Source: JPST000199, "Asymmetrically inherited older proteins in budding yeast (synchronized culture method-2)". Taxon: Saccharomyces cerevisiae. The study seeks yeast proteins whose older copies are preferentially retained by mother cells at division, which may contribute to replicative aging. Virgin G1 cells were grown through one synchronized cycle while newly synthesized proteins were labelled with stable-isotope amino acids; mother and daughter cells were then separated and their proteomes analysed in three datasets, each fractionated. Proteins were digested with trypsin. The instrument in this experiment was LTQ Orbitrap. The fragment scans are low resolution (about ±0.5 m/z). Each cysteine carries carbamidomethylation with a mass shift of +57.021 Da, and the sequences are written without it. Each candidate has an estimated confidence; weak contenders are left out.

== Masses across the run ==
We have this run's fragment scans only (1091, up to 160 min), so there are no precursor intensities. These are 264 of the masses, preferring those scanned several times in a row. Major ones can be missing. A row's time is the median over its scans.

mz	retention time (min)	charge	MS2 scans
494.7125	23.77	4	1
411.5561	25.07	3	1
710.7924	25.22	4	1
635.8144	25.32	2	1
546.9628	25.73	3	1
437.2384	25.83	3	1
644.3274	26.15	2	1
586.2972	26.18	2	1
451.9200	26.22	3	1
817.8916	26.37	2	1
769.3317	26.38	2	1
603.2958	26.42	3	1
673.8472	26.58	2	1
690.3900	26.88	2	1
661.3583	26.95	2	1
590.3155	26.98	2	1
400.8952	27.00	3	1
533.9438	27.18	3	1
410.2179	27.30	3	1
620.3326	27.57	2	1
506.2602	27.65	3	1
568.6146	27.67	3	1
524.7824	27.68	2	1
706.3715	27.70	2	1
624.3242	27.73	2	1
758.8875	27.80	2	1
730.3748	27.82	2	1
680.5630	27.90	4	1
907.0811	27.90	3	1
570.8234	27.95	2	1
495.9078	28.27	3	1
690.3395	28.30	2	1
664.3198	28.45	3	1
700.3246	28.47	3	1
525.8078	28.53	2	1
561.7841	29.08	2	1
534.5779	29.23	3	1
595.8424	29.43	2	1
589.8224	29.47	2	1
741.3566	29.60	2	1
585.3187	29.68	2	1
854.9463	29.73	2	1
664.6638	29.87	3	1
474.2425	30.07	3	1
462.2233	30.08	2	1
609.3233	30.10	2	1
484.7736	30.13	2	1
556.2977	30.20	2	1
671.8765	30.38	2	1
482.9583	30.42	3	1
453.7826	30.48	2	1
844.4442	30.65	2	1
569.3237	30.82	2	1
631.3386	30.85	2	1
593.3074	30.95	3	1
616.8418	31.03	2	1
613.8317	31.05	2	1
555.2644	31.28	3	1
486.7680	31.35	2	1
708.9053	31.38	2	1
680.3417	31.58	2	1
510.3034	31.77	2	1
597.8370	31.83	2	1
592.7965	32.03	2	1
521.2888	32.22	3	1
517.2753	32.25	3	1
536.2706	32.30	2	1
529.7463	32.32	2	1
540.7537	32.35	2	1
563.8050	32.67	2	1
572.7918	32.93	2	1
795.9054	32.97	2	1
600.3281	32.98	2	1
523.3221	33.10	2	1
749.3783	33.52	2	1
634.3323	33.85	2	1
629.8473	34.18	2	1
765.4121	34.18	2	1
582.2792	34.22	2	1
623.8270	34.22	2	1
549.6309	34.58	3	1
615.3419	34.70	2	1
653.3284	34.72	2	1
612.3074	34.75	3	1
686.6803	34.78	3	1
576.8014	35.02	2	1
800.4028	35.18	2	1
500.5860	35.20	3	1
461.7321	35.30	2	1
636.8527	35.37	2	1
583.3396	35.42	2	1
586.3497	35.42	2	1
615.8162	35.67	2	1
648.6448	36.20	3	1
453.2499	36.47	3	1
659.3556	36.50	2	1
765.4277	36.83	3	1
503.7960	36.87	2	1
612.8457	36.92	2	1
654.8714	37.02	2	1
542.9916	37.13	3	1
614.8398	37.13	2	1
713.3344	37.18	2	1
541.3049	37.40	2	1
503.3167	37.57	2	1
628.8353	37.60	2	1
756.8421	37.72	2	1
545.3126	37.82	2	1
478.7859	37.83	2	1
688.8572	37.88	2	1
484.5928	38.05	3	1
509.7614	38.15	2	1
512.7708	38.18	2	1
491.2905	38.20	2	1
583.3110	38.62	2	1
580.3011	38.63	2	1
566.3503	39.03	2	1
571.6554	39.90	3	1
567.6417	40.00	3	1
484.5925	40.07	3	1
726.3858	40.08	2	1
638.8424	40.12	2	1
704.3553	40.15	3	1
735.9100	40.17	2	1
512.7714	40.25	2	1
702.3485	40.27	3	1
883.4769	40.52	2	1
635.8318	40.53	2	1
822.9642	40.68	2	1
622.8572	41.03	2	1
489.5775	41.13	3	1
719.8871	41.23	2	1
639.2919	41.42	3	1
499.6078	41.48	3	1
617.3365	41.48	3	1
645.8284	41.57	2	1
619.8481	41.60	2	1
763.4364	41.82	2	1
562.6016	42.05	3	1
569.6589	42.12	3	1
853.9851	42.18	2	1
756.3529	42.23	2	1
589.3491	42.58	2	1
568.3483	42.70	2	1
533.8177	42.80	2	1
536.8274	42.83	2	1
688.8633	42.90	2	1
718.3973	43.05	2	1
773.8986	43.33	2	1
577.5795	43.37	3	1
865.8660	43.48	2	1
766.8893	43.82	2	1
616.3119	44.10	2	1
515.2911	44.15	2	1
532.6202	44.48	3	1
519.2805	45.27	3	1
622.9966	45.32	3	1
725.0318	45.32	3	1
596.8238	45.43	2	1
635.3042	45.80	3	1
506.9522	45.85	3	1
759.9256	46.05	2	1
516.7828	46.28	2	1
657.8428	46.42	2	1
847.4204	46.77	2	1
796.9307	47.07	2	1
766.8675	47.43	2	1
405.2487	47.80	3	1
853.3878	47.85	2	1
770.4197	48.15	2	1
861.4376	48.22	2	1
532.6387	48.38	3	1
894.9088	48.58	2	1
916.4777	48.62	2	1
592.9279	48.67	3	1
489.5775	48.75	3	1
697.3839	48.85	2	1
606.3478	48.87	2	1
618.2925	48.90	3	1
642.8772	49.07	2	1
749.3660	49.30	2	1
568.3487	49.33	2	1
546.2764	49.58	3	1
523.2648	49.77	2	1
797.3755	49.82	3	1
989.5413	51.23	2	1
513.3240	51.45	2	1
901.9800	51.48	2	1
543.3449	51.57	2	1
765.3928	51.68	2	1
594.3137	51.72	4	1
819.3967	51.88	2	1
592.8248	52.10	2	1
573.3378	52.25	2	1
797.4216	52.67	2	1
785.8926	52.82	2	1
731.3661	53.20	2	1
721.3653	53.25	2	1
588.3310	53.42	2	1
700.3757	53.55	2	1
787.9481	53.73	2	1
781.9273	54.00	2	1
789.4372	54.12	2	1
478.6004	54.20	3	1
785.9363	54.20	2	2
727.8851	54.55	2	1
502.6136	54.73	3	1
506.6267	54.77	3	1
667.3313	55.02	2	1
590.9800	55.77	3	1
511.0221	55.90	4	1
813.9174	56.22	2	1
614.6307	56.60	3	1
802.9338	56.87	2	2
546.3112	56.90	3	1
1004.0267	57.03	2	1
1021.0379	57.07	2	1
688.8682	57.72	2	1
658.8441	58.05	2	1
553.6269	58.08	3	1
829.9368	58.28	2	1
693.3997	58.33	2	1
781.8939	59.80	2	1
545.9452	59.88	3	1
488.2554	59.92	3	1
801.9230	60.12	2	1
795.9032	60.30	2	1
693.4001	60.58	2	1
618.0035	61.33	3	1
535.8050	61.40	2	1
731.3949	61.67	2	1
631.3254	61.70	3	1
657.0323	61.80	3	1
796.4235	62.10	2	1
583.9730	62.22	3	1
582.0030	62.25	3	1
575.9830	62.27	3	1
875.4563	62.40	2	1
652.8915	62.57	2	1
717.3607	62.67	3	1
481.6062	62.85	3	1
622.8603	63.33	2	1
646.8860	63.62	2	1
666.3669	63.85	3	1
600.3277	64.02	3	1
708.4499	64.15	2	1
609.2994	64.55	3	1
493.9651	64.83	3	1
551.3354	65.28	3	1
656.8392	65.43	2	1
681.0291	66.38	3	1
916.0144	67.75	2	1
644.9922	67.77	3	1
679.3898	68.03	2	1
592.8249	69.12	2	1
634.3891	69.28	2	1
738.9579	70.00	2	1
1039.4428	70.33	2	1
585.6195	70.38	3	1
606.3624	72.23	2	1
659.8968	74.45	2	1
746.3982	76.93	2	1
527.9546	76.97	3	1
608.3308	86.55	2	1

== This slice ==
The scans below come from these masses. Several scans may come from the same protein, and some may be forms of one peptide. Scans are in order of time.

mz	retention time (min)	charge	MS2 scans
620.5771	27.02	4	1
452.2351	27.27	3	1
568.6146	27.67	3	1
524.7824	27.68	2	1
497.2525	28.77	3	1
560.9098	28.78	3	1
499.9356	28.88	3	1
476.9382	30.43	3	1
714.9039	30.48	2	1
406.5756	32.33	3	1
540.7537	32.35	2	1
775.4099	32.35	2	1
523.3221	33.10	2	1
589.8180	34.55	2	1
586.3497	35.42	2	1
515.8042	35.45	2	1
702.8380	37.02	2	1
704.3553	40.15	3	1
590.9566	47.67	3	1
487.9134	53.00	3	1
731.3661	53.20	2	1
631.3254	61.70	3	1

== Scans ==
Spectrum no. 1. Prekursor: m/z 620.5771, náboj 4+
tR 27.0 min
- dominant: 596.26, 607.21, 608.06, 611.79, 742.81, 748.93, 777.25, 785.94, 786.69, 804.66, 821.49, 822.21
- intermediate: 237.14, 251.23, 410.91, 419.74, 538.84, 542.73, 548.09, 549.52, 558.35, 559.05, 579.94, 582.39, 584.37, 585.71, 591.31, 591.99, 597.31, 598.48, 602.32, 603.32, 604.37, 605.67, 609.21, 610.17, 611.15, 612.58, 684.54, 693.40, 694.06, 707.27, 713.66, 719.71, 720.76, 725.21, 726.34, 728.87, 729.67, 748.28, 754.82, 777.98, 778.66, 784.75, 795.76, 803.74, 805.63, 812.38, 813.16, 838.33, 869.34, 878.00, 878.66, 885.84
Interpretation: VHSGSEQLANASEDTKDKPKPLK (confidence 0.99)
Source protein: Ran-specific GTPase-activating protein 2 (YRB2, P40517)
Ion assignments: 785.94 is y14²⁺, 821.49 is y15²⁺, 725.21 is b7, 693.40 is y12²⁺ or y6-NH3, 548.09 is b11²⁺ or y15³⁺, 582.39 is y5, 878.00 is y16²⁺, 591.31 is b12²⁺, 419.74 is b8²⁺, 237.14 is b2, 713.66 is b14²⁺ or y20-H2O³⁺, 707.27 is b7-H2O, 728.87 is y13²⁺, 838.33 is b8, 726.34 is b7 M+1, 885.84 is b17²⁺

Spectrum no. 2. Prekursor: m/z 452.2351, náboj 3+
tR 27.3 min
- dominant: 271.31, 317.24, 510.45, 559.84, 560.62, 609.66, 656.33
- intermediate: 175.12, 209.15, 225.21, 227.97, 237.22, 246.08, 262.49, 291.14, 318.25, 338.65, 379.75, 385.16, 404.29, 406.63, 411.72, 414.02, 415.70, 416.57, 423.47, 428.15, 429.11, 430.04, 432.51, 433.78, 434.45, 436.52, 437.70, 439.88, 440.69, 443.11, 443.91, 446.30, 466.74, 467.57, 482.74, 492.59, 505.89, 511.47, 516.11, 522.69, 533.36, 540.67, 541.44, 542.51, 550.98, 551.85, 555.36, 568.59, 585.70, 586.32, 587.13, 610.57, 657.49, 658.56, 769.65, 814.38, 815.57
Interpretation: HVVSYIDSHAAR (confidence 0.99)
Source protein: Actin-regulating kinase PRK1 (PRK1, P40494)
Ion assignments: 559.84 is y10²⁺, 271.31 is y5²⁺, 609.66 is y11²⁺, 656.33 is y6, 317.24 is y3, 510.45 is y9²⁺, 237.22 is b2, 586.32 is b5, 209.15 is a2, 814.38 is b7, 657.49 is y6 M+1, 541.44 is y5, 446.30 is precursor-H2O³⁺, 246.08 is y2, 587.13 is b5 M+1, 555.36 is b10²⁺, 175.12 is y1, 466.74 is y8²⁺, 385.16 is y7²⁺, 542.51 is y5 M+1

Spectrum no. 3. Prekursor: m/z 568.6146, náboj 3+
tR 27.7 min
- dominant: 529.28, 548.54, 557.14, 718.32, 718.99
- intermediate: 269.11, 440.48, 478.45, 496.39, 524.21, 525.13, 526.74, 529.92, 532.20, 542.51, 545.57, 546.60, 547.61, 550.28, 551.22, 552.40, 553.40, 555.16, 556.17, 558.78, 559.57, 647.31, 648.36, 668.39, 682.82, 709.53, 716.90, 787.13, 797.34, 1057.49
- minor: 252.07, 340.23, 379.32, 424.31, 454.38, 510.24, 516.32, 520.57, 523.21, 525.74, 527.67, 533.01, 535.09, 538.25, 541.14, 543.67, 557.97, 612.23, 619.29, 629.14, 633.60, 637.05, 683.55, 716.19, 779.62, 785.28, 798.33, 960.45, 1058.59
Interpretation: MHAVAHPYGSLQGSDK[+6.0201] (confidence 0.99)
Source protein: Phosphomevalonate kinase (ERG8, P24521)
Ion assignments: 718.32 is y14²⁺, 529.28 is y10²⁺, 718.99 is b14²⁺, 647.31 is b6, 525.13 is y15³⁺, 787.13 is y15²⁺, 269.11 is b2, 797.34 is y8, 682.82 is y13²⁺, 648.36 is b6 M+1, 1057.49 is y10, 1058.59 is y10 M+1, 340.23 is b3, 454.38 is b8²⁺, 523.21 is y5-NH3, 798.33 is y8 M+1, 960.45 is y9, 510.24 is b5

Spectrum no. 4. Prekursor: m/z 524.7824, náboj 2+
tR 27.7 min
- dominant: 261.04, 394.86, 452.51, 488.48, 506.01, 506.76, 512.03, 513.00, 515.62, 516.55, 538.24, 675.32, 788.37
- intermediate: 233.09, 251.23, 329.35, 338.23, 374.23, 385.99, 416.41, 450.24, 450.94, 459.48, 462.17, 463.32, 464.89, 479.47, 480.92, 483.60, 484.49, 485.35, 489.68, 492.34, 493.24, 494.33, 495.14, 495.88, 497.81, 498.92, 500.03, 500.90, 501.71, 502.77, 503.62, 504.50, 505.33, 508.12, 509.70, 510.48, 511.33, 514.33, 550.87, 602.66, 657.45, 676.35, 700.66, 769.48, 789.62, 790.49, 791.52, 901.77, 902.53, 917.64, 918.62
Interpretation: MEIHSNLAK[+6.0201] (confidence 0.98)
Source protein: Dehydrodolichyl diphosphate synthase complex subunit NUS1 (NUS1, Q12063)
Ion assignments: 515.62 is precursor-H2O²⁺, 394.86 is y7²⁺, 675.32 is y6, 788.37 is y7, 538.24 is y5, 261.04 is b2, 374.23 is b3, 338.23 is y6²⁺, 676.35 is y6 M+1, 233.09 is a2

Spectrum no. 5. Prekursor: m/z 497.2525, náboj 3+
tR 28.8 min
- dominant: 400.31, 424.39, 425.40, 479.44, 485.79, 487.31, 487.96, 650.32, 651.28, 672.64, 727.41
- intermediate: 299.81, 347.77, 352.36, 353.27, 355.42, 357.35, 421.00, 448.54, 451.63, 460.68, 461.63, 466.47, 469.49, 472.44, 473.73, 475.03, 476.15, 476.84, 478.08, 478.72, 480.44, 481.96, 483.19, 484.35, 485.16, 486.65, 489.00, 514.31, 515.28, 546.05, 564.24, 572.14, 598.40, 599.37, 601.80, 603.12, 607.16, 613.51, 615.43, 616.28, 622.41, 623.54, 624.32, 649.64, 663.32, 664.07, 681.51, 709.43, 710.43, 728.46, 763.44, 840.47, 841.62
Interpretation: RAGDSYIENHSLK (confidence 0.99)
Source protein: Acetyl-coenzyme A synthetase 1 (ACS1, Q01574)
Ion assignments: 650.32 is b6, 487.31 is b5, 727.41 is y6, 651.28 is b6 M+1, 672.64 is b12²⁺, 400.31 is b4, 421.00 is y7²⁺, 598.40 is y5, 484.35 is y4, 546.05 is y9²⁺, 763.44 is b7, 840.47 is y7, 728.46 is y6 M+1, 841.62 is y7 M+1, 599.37 is y5 M+1

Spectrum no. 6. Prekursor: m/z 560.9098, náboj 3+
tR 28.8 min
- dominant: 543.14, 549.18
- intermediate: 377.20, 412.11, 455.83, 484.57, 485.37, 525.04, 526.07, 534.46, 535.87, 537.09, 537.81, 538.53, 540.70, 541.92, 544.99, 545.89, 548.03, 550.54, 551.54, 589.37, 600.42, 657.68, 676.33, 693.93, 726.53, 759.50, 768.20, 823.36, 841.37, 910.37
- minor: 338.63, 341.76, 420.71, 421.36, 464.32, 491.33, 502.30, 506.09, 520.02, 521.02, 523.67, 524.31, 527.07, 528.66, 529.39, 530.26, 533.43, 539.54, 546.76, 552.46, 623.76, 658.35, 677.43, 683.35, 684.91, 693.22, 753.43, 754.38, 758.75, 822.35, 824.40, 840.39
Interpretation: QTHDSMASFSSSHMK (confidence 0.99)
Source protein: Cell division control protein 24 (CDC24, P11433)
Ion assignments: 676.33 is y6, 412.11 is y7²⁺, 823.36 is y7, 726.53 is y13²⁺, 589.37 is y5, 600.42 is y11²⁺, 910.37 is y8, 502.30 is y4, 677.43 is y6 M+1, 824.40 is y7 M+1

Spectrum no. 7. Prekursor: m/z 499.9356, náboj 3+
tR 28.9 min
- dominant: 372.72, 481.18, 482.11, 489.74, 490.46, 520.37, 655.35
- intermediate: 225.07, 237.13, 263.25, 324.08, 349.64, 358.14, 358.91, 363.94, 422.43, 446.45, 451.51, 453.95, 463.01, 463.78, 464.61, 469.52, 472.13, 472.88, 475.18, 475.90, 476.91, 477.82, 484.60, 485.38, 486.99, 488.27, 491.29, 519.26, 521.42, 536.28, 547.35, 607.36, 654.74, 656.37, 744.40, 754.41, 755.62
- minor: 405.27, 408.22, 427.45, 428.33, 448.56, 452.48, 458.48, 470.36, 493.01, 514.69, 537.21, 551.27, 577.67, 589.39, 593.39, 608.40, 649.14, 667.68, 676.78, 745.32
Interpretation: R[+6.0201]LEDSHVLMNSGK[+6.0201] (confidence 0.50)
Source protein: Pre-mRNA-splicing factor ISY1 (ISY1, P21374), if the peptide is right
Ion assignments: 489.74 is y9²⁺, 520.37 is b4, 372.72 is b6²⁺, 655.35 is y6, 754.41 is y7, 422.43 is b7²⁺, 607.36 is b5, 744.40 is b6, 521.42 is b4 M+1, 656.37 is y6 M+1, 547.35 is y10²⁺, 405.27 is b3, 745.32 is b6 M+1, 608.40 is b5 M+1

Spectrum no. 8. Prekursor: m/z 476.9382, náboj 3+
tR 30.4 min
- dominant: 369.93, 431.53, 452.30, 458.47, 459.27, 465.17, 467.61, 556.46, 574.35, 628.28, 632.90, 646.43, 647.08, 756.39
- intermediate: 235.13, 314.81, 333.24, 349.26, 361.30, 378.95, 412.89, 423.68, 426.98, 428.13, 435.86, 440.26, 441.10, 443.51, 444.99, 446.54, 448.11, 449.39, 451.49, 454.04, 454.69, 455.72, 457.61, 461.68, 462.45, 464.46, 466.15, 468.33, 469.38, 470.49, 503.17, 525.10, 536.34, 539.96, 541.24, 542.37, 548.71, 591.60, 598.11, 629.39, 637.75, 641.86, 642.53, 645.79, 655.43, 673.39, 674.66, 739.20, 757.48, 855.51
Interpretation: HPLLLVQSAHGEK (confidence 0.99)
Source protein: Ribonuclease Z (TRZ1, P36159)
Ion assignments: 646.43 is y12²⁺, 628.28 is y6, 574.35 is b5, 632.90 is b12-H2O²⁺, 431.53 is y12³⁺, 756.39 is y7, 541.24 is y5, 598.11 is y11²⁺, 641.86 is b12²⁺, 673.39 is b6, 333.24 is y3, 655.43 is b6-H2O, 378.95 is y7²⁺, 235.13 is b2, 539.96 is b10-H2O²⁺, 435.86 is b8-H2O²⁺, 548.71 is b10²⁺, 757.48 is y7 M+1, 444.99 is b8²⁺, 855.51 is y8, 629.39 is y6 M+1, 314.81 is y6²⁺, 542.37 is y5 M+1

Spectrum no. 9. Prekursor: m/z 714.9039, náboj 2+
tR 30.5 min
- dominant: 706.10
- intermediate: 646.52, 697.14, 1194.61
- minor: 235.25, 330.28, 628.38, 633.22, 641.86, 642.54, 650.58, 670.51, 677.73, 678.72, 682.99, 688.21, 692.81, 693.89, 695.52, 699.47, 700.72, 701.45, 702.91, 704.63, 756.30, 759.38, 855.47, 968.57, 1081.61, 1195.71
The same neutral mass as scan 8, in a different charge state and at about the same time. Recurring here: that scan's b2, b12²⁺ and y12²⁺.
Interpretation: HPLLLVQSAHGEK (confidence 0.99)
Source protein: Ribonuclease Z (TRZ1, P36159)
Ion assignments: 706.10 is precursor-H2O²⁺, 646.52 is y12²⁺, 1194.61 is y11, 1081.61 is y10, 641.86 is b12²⁺, 235.25 is b2, 330.28 is b3-H2O, 1195.71 is y11 M+1

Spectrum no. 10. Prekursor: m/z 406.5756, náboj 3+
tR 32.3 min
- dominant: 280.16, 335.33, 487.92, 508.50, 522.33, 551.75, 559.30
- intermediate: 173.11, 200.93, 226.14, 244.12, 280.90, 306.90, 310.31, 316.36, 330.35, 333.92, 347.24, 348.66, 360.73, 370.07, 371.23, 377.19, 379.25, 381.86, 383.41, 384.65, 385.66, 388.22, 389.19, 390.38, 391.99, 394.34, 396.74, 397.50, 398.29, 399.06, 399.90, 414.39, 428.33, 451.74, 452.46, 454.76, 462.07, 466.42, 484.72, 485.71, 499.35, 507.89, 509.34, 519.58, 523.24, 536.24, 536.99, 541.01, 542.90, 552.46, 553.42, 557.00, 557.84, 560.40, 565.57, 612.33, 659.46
Interpretation: HGDIVHPVLPK[+6.0201] (confidence 0.99)
Source protein: Inheritance of peroxisomes protein 1 (INP1, Q03694)
Ion assignments: 559.30 is y5, 522.33 is b5, 280.16 is y5²⁺, 330.35 is b6²⁺, 659.46 is b6, 428.33 is b8²⁺, 541.01 is y10²⁺, 523.24 is b5 M+1, 454.76 is y8²⁺, 310.31 is b3, 560.40 is y5 M+1, 484.72 is b9²⁺

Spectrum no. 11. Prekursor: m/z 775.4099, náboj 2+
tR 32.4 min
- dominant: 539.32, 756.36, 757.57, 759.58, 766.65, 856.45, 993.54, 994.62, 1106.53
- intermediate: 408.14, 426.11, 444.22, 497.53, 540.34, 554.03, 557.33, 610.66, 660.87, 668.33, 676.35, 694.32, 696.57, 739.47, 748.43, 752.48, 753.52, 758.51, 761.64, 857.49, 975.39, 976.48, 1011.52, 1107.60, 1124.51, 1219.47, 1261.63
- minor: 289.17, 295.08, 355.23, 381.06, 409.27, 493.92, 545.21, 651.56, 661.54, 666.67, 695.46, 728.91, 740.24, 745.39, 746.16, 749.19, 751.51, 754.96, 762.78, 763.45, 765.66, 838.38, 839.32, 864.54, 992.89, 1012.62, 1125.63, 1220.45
Interpretation: SAATLIHSTELHNR (confidence 0.99)
Source protein: Cu(2+) suppressing and bleomycin sensitive protein 1 (CUB1, Q08977)
Ion assignments: 993.54 is y8, 766.65 is precursor-H2O²⁺, 856.45 is y7, 1106.53 is y9, 539.32 is y4, 994.62 is y8 M+1, 426.11 is y3, 694.32 is b7, 1107.60 is y9 M+1, 857.49 is y7 M+1, 1011.52 is b10, 696.57 is y12²⁺, 1124.51 is b11, 408.14 is y3-H2O, 975.39 is y8-H2O, 610.66 is y10²⁺, 676.35 is b7-H2O, 1261.63 is b12, 660.87 is y11²⁺, 668.33 is y5, 444.22 is b5, 540.34 is y4 M+1, 557.33 is b6, 839.32 is y7-NH3, 838.38 is y7-H2O, 763.45 is b8-H2O, 289.17 is y2, 864.54 is b9-H2O, 1012.62 is b10 M+1, 695.46 is b7 M+1, 409.27 is y3-H2O M+1, 1125.63 is b11 M+1

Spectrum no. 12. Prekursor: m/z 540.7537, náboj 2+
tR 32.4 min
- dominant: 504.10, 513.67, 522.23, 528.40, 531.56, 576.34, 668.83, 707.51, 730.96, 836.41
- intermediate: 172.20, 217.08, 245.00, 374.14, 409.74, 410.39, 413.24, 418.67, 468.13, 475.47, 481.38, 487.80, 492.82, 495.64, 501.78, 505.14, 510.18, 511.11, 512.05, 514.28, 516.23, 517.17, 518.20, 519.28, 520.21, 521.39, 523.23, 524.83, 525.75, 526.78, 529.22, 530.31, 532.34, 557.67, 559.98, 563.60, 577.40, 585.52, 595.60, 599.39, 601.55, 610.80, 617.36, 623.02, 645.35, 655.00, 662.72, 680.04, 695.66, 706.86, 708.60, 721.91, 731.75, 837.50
Interpretation: MIEMYTHR (confidence 0.98)
Source protein: Protein DML1 (DML1, Q03652)
Ion assignments: 531.56 is precursor-H2O²⁺, 836.41 is y6, 707.51 is y5, 576.34 is y4, 217.08 is a2, 837.50 is y6 M+1, 413.24 is y3, 418.67 is y6²⁺, 475.47 is y7²⁺, 374.14 is b3, 577.40 is y4 M+1, 708.60 is y5 M+1

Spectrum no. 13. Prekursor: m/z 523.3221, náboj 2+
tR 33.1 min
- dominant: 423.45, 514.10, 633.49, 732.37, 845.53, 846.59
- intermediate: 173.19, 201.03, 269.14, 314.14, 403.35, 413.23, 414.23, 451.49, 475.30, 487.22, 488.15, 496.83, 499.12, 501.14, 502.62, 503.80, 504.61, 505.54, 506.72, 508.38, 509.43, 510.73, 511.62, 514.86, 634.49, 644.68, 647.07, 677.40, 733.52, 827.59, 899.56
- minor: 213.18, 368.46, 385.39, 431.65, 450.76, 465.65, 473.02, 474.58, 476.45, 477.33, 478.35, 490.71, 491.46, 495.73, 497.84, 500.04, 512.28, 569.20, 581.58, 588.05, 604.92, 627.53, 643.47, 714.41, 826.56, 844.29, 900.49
Interpretation: TVIVTELHK[+6.0201] (confidence 0.99)
Source protein: Phosphate metabolism protein 7 (PHM7, Q12252)
Ion assignments: 423.45 is y7²⁺, 845.53 is y7, 732.37 is y6, 633.49 is y5, 514.10 is precursor-H2O²⁺, 846.59 is y7 M+1, 173.19 is a2, 201.03 is b2, 414.23 is y7-H2O²⁺, 413.23 is b4, 733.52 is y6 M+1, 314.14 is b3, 403.35 is y3, 634.49 is y5 M+1, 714.41 is y6-H2O

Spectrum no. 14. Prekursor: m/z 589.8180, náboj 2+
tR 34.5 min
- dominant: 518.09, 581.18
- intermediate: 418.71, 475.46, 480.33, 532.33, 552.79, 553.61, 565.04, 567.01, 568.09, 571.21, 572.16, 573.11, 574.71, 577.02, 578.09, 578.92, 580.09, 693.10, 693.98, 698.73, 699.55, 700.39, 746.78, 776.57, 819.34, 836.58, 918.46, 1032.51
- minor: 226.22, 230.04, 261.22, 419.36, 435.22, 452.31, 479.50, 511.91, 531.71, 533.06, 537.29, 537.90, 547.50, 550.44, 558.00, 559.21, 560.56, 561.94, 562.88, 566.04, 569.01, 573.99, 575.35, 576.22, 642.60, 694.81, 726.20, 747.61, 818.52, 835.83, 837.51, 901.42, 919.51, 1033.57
Interpretation: DNIHGYLVNK[+6.0201] (confidence 0.99)
Source protein: Putative 6-phosphofructo-2-kinase/fructose-2,6-bisphosphatase YLR345W (YLR345W, Q06137)
Ion assignments: 581.18 is precursor-H2O²⁺, 836.58 is y7, 699.55 is y6, 418.71 is y7²⁺, 532.33 is y9²⁺, 480.33 is b4, 479.50 is y4, 230.04 is b2, 537.29 is b5, 837.51 is y7 M+1, 452.31 is a4, 642.60 is y5

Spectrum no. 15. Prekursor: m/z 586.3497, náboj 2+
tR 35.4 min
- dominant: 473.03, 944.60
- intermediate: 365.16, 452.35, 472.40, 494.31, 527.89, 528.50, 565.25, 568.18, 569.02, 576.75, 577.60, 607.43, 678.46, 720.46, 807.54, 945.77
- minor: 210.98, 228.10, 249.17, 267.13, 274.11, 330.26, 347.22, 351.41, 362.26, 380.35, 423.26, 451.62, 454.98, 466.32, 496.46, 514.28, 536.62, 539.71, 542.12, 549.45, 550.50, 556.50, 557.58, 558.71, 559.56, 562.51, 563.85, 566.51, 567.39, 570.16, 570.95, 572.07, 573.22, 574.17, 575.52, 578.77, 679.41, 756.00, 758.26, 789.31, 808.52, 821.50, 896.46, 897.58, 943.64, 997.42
Interpretation: VQHEIITGLR[+6.0201] (confidence 0.99)
Source protein: Rho GDP-dissociation inhibitor (RDI1, Q12434)
Ion assignments: 473.03 is y8²⁺, 944.60 is y8, 807.54 is y7, 678.46 is y6, 565.25 is y5, 577.60 is precursor-H2O²⁺, 945.77 is y8 M+1, 527.89 is y9-H2O²⁺, 452.35 is y4, 494.31 is b4, 365.16 is b3, 607.43 is b5, 720.46 is b6, 808.52 is y7 M+1, 351.41 is y3, 679.41 is y6 M+1, 228.10 is b2, 821.50 is b7, 347.22 is b3-H2O

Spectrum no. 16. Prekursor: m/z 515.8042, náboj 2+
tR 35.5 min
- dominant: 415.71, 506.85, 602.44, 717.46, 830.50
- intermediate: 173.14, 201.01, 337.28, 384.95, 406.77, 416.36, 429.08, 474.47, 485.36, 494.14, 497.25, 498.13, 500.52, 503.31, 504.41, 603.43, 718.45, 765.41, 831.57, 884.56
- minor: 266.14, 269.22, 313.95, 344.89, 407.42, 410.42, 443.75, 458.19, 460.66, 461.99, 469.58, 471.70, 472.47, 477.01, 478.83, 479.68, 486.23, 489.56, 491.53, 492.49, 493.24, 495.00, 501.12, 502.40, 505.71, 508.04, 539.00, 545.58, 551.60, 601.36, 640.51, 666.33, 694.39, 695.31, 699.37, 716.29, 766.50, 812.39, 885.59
Interpretation: SIIDGAHALK[+6.0201] (confidence 0.99)
Source protein: Altered inheritance of mitochondria protein 6 (AIM6, Q07716)
Ion assignments: 830.50 is y8, 415.71 is y8²⁺, 717.46 is y7, 506.85 is precursor-H2O²⁺, 602.44 is y6, 173.14 is a2, 831.57 is y8 M+1, 201.01 is b2, 718.45 is y7 M+1, 406.77 is y8-H2O²⁺, 603.43 is y6 M+1, 765.41 is b8, 337.28 is y3, 474.47 is y4, 694.39 is b7, 266.14 is y2, 766.50 is b8 M+1, 699.37 is y7-H2O, 695.31 is b7 M+1

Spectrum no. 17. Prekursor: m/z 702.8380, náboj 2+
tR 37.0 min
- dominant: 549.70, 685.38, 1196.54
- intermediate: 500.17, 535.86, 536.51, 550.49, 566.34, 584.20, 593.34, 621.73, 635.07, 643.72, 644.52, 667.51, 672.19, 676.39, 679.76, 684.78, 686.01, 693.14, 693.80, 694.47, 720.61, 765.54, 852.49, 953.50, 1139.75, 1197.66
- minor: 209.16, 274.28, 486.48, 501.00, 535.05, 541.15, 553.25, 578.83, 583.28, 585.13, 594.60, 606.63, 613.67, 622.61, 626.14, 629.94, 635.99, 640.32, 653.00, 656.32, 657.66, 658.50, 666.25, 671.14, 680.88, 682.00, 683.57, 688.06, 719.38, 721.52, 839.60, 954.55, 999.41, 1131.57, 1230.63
Interpretation: AHGWTSAGAYEVR (confidence 0.99)
Source protein: Oxysterol-binding protein homolog 1 (SWH1, P35845)
Ion assignments: 1196.54 is y11, 953.50 is y9, 693.80 is precursor-H2O²⁺, 852.49 is y8, 667.51 is y12²⁺, 1197.66 is y11 M+1, 676.39 is y6-H2O, 1139.75 is y10, 765.54 is y7, 566.34 is y4, 1131.57 is b11, 209.16 is b2, 954.55 is y9 M+1, 274.28 is y2, 1230.63 is b12, 839.60 is b9, 553.25 is b5, 640.32 is b6

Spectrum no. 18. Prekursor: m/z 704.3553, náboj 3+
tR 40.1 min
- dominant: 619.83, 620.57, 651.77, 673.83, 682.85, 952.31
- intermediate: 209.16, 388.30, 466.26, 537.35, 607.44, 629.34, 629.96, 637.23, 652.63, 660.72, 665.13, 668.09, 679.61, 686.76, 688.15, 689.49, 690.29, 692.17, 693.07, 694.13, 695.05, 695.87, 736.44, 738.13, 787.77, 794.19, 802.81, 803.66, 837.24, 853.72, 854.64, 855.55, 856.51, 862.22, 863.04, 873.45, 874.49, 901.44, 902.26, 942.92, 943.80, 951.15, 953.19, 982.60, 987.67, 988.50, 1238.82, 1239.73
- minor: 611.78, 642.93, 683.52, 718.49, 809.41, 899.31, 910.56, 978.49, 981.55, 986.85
Interpretation: HATEVVVHPCATNGMLPGSK[+6.0201] (confidence 0.99)
Source protein: Alpha-ketoglutarate dehydrogenase subunit 4, mitochondrial (YMR31, P19955)
Ion assignments: 952.31 is y18²⁺, 619.83 is y12²⁺, 651.77 is b12²⁺, 987.67 is y19²⁺, 942.92 is y18-H2O²⁺, 873.45 is b8, 1238.82 is y12, 855.55 is b8-H2O, 688.15 is y13²⁺, 901.44 is y17²⁺, 837.24 is y16²⁺, 802.81 is b15²⁺, 209.16 is b2, 736.44 is b7, 637.23 is b6, 856.51 is b8-H2O M+1, 874.49 is b8 M+1, 738.13 is y14²⁺, 1239.73 is y12 M+1, 978.49 is y19-H2O²⁺, 718.49 is b7-H2O, 809.41 is y8, 981.55 is y10, 642.93 is b12-H2O²⁺, 910.56 is y9

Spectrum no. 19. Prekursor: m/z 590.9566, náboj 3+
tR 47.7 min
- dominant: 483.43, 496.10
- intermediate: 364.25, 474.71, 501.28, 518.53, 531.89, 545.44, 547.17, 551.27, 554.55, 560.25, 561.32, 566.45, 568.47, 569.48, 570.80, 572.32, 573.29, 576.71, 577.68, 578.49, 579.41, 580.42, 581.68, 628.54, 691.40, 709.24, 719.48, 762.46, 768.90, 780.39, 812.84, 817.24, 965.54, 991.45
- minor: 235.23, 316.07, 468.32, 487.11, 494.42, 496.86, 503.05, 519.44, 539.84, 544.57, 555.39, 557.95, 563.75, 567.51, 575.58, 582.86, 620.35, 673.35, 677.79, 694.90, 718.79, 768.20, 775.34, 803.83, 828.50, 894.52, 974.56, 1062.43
Interpretation: HPVFDIAPNCLHCGK[+6.0201] (confidence 0.99)
Source protein: RQC trigger complex subunit RQT4 (RQT4, P36119)
Ion assignments: 496.10 is y8²⁺ or b9²⁺, 817.24 is y14²⁺, 780.39 is y6 or b7, 762.46 is b7-H2O or y6-H2O, 991.45 is y8 or b9, 545.44 is y14³⁺, 768.90 is y13²⁺, 531.89 is y9²⁺, 719.48 is y12²⁺, 691.40 is b6-H2O, 709.24 is b6, 235.23 is b2, 1062.43 is y9, 620.35 is y5, 894.52 is y7

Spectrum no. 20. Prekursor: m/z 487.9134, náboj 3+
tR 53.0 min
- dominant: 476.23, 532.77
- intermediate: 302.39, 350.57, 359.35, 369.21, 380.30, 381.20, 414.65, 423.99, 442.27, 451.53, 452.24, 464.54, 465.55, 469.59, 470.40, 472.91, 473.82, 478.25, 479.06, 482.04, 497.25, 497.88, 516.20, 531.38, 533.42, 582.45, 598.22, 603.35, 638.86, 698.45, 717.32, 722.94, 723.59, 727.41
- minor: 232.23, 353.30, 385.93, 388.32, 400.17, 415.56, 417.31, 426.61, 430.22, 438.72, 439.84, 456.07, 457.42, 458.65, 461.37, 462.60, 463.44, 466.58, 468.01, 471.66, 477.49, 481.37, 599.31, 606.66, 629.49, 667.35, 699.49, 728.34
Interpretation: QGIVAFENSFHGR (confidence 0.99)
Source protein: Acetylornithine aminotransferase, mitochondrial (ARG8, P18544)
Ion assignments: 532.77 is y9²⁺, 582.45 is y10²⁺, 423.99 is y7²⁺, 497.25 is y8²⁺, 359.35 is y6²⁺, 482.04 is precursor-H2O³⁺, 452.24 is b5-NH3, 369.21 is y3, 516.20 is y4, 727.41 is b7-H2O, 717.32 is y6, 381.20 is b4-NH3, 638.86 is y11²⁺, 380.30 is b4-H2O, 603.35 is y5, 728.34 is b7-H2O M+1, 232.23 is y2, 667.35 is y12²⁺

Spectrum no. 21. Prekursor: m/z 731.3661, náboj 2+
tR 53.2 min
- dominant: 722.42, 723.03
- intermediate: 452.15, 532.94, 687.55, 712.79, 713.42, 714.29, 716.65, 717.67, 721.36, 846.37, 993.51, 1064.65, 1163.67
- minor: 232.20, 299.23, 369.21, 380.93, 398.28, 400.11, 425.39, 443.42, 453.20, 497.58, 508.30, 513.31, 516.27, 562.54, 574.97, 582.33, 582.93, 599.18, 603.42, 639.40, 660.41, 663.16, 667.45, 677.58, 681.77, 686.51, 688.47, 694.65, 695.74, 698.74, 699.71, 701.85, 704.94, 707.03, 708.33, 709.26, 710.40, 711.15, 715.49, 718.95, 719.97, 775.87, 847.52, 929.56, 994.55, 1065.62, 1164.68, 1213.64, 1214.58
Same neutral mass as scan 20, at another charge and at about the same time. The peaks in common include scan 20's y2, y3, y5, y6, y9²⁺, y10²⁺ and y12²⁺.
Interpretation: QGIVAFENSFHGR (confidence 0.99)
Source protein: Acetylornithine aminotransferase, mitochondrial (ARG8, P18544)
Ion assignments: 722.42 is precursor-H2O²⁺, 717.67 is y6, 993.51 is y8, 1064.65 is y9, 846.37 is y7, 1163.67 is y10, 532.94 is y9²⁺, 452.15 is b5-NH3, 369.21 is y3, 994.55 is y8 M+1, 667.45 is y12²⁺, 1213.64 is b11-NH3, 603.42 is y5, 847.52 is y7 M+1, 582.33 is y10²⁺, 232.20 is y2, 299.23 is b3, 1214.58 is b11-NH3 M+1, 1164.68 is y10 M+1, 453.20 is b5-NH3 M+1

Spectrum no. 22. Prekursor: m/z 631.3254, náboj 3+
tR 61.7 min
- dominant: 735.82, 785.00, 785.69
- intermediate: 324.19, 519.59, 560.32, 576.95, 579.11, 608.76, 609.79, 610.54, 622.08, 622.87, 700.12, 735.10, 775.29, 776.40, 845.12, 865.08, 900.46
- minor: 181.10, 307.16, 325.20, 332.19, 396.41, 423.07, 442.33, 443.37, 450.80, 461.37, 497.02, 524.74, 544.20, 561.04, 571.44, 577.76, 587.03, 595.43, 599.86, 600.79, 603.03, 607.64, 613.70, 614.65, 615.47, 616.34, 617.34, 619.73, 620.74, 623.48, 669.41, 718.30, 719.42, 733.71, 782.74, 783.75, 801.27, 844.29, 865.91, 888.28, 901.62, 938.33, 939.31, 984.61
Interpretation: YCVANQLHPDVFPAVR[+6.0201] (confidence 0.98)
Source protein: Sphingosine-1-phosphate lyase (DPL1, Q05567)
Ion assignments: 785.00 is y14²⁺, 735.82 is y13²⁺, 324.19 is b2, 700.12 is y12²⁺, 423.07 is b3, 595.43 is y5, 181.10 is y1

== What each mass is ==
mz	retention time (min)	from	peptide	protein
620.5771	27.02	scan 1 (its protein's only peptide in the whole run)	VHSGSEQLANASEDTKDKPKPLK	YRB2 (rests on one peptide)
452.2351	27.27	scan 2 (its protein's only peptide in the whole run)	HVVSYIDSHAAR	PRK1 (rests on one peptide)
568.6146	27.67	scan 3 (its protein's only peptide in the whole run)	MHAVAHPYGSLQGSDK[+6.0201]	ERG8 (rests on one peptide)
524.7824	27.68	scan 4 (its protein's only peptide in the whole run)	MEIHSNLAK[+6.0201]	NUS1 (rests on one peptide)
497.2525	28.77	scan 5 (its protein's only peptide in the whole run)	RAGDSYIENHSLK	ACS1 (rests on one peptide)
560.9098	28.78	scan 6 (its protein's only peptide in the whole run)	QTHDSMASFSSSHMK	CDC24 (rests on one peptide)
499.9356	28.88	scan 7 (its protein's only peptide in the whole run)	R[+6.0201]LEDSHVLMNSGK[+6.0201] (uncertain)	ISY1, if the peptide is right (rests on one peptide)
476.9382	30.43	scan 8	HPLLLVQSAHGEK	TRZ1
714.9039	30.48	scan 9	HPLLLVQSAHGEK	TRZ1
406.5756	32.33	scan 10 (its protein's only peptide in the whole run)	HGDIVHPVLPK[+6.0201]	INP1 (rests on one peptide)
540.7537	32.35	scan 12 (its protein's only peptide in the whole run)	MIEMYTHR	DML1 (rests on one peptide)
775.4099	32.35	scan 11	SAATLIHSTELHNR	CUB1
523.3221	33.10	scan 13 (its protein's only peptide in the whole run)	TVIVTELHK[+6.0201]	PHM7 (rests on one peptide)
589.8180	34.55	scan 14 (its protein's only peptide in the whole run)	DNIHGYLVNK[+6.0201]	YLR345W (rests on one peptide)
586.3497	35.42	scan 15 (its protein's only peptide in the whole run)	VQHEIITGLR[+6.0201]	RDI1 (rests on one peptide)
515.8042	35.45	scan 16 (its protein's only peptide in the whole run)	SIIDGAHALK[+6.0201]	AIM6 (rests on one peptide)
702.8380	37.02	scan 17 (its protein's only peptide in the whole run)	AHGWTSAGAYEVR	SWH1 (rests on one peptide)
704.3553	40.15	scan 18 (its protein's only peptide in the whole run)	HATEVVVHPCATNGMLPGSK[+6.0201]	YMR31 (rests on one peptide)
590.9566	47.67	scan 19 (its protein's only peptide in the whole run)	HPVFDIAPNCLHCGK[+6.0201]	RQT4 (rests on one peptide)
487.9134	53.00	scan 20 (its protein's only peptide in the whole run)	QGIVAFENSFHGR	ARG8 (rests on one peptide)
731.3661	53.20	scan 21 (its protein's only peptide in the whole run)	QGIVAFENSFHGR	ARG8 (rests on one peptide)
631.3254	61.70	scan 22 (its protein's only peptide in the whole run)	YCVANQLHPDVFPAVR[+6.0201]	DPL1 (rests on one peptide)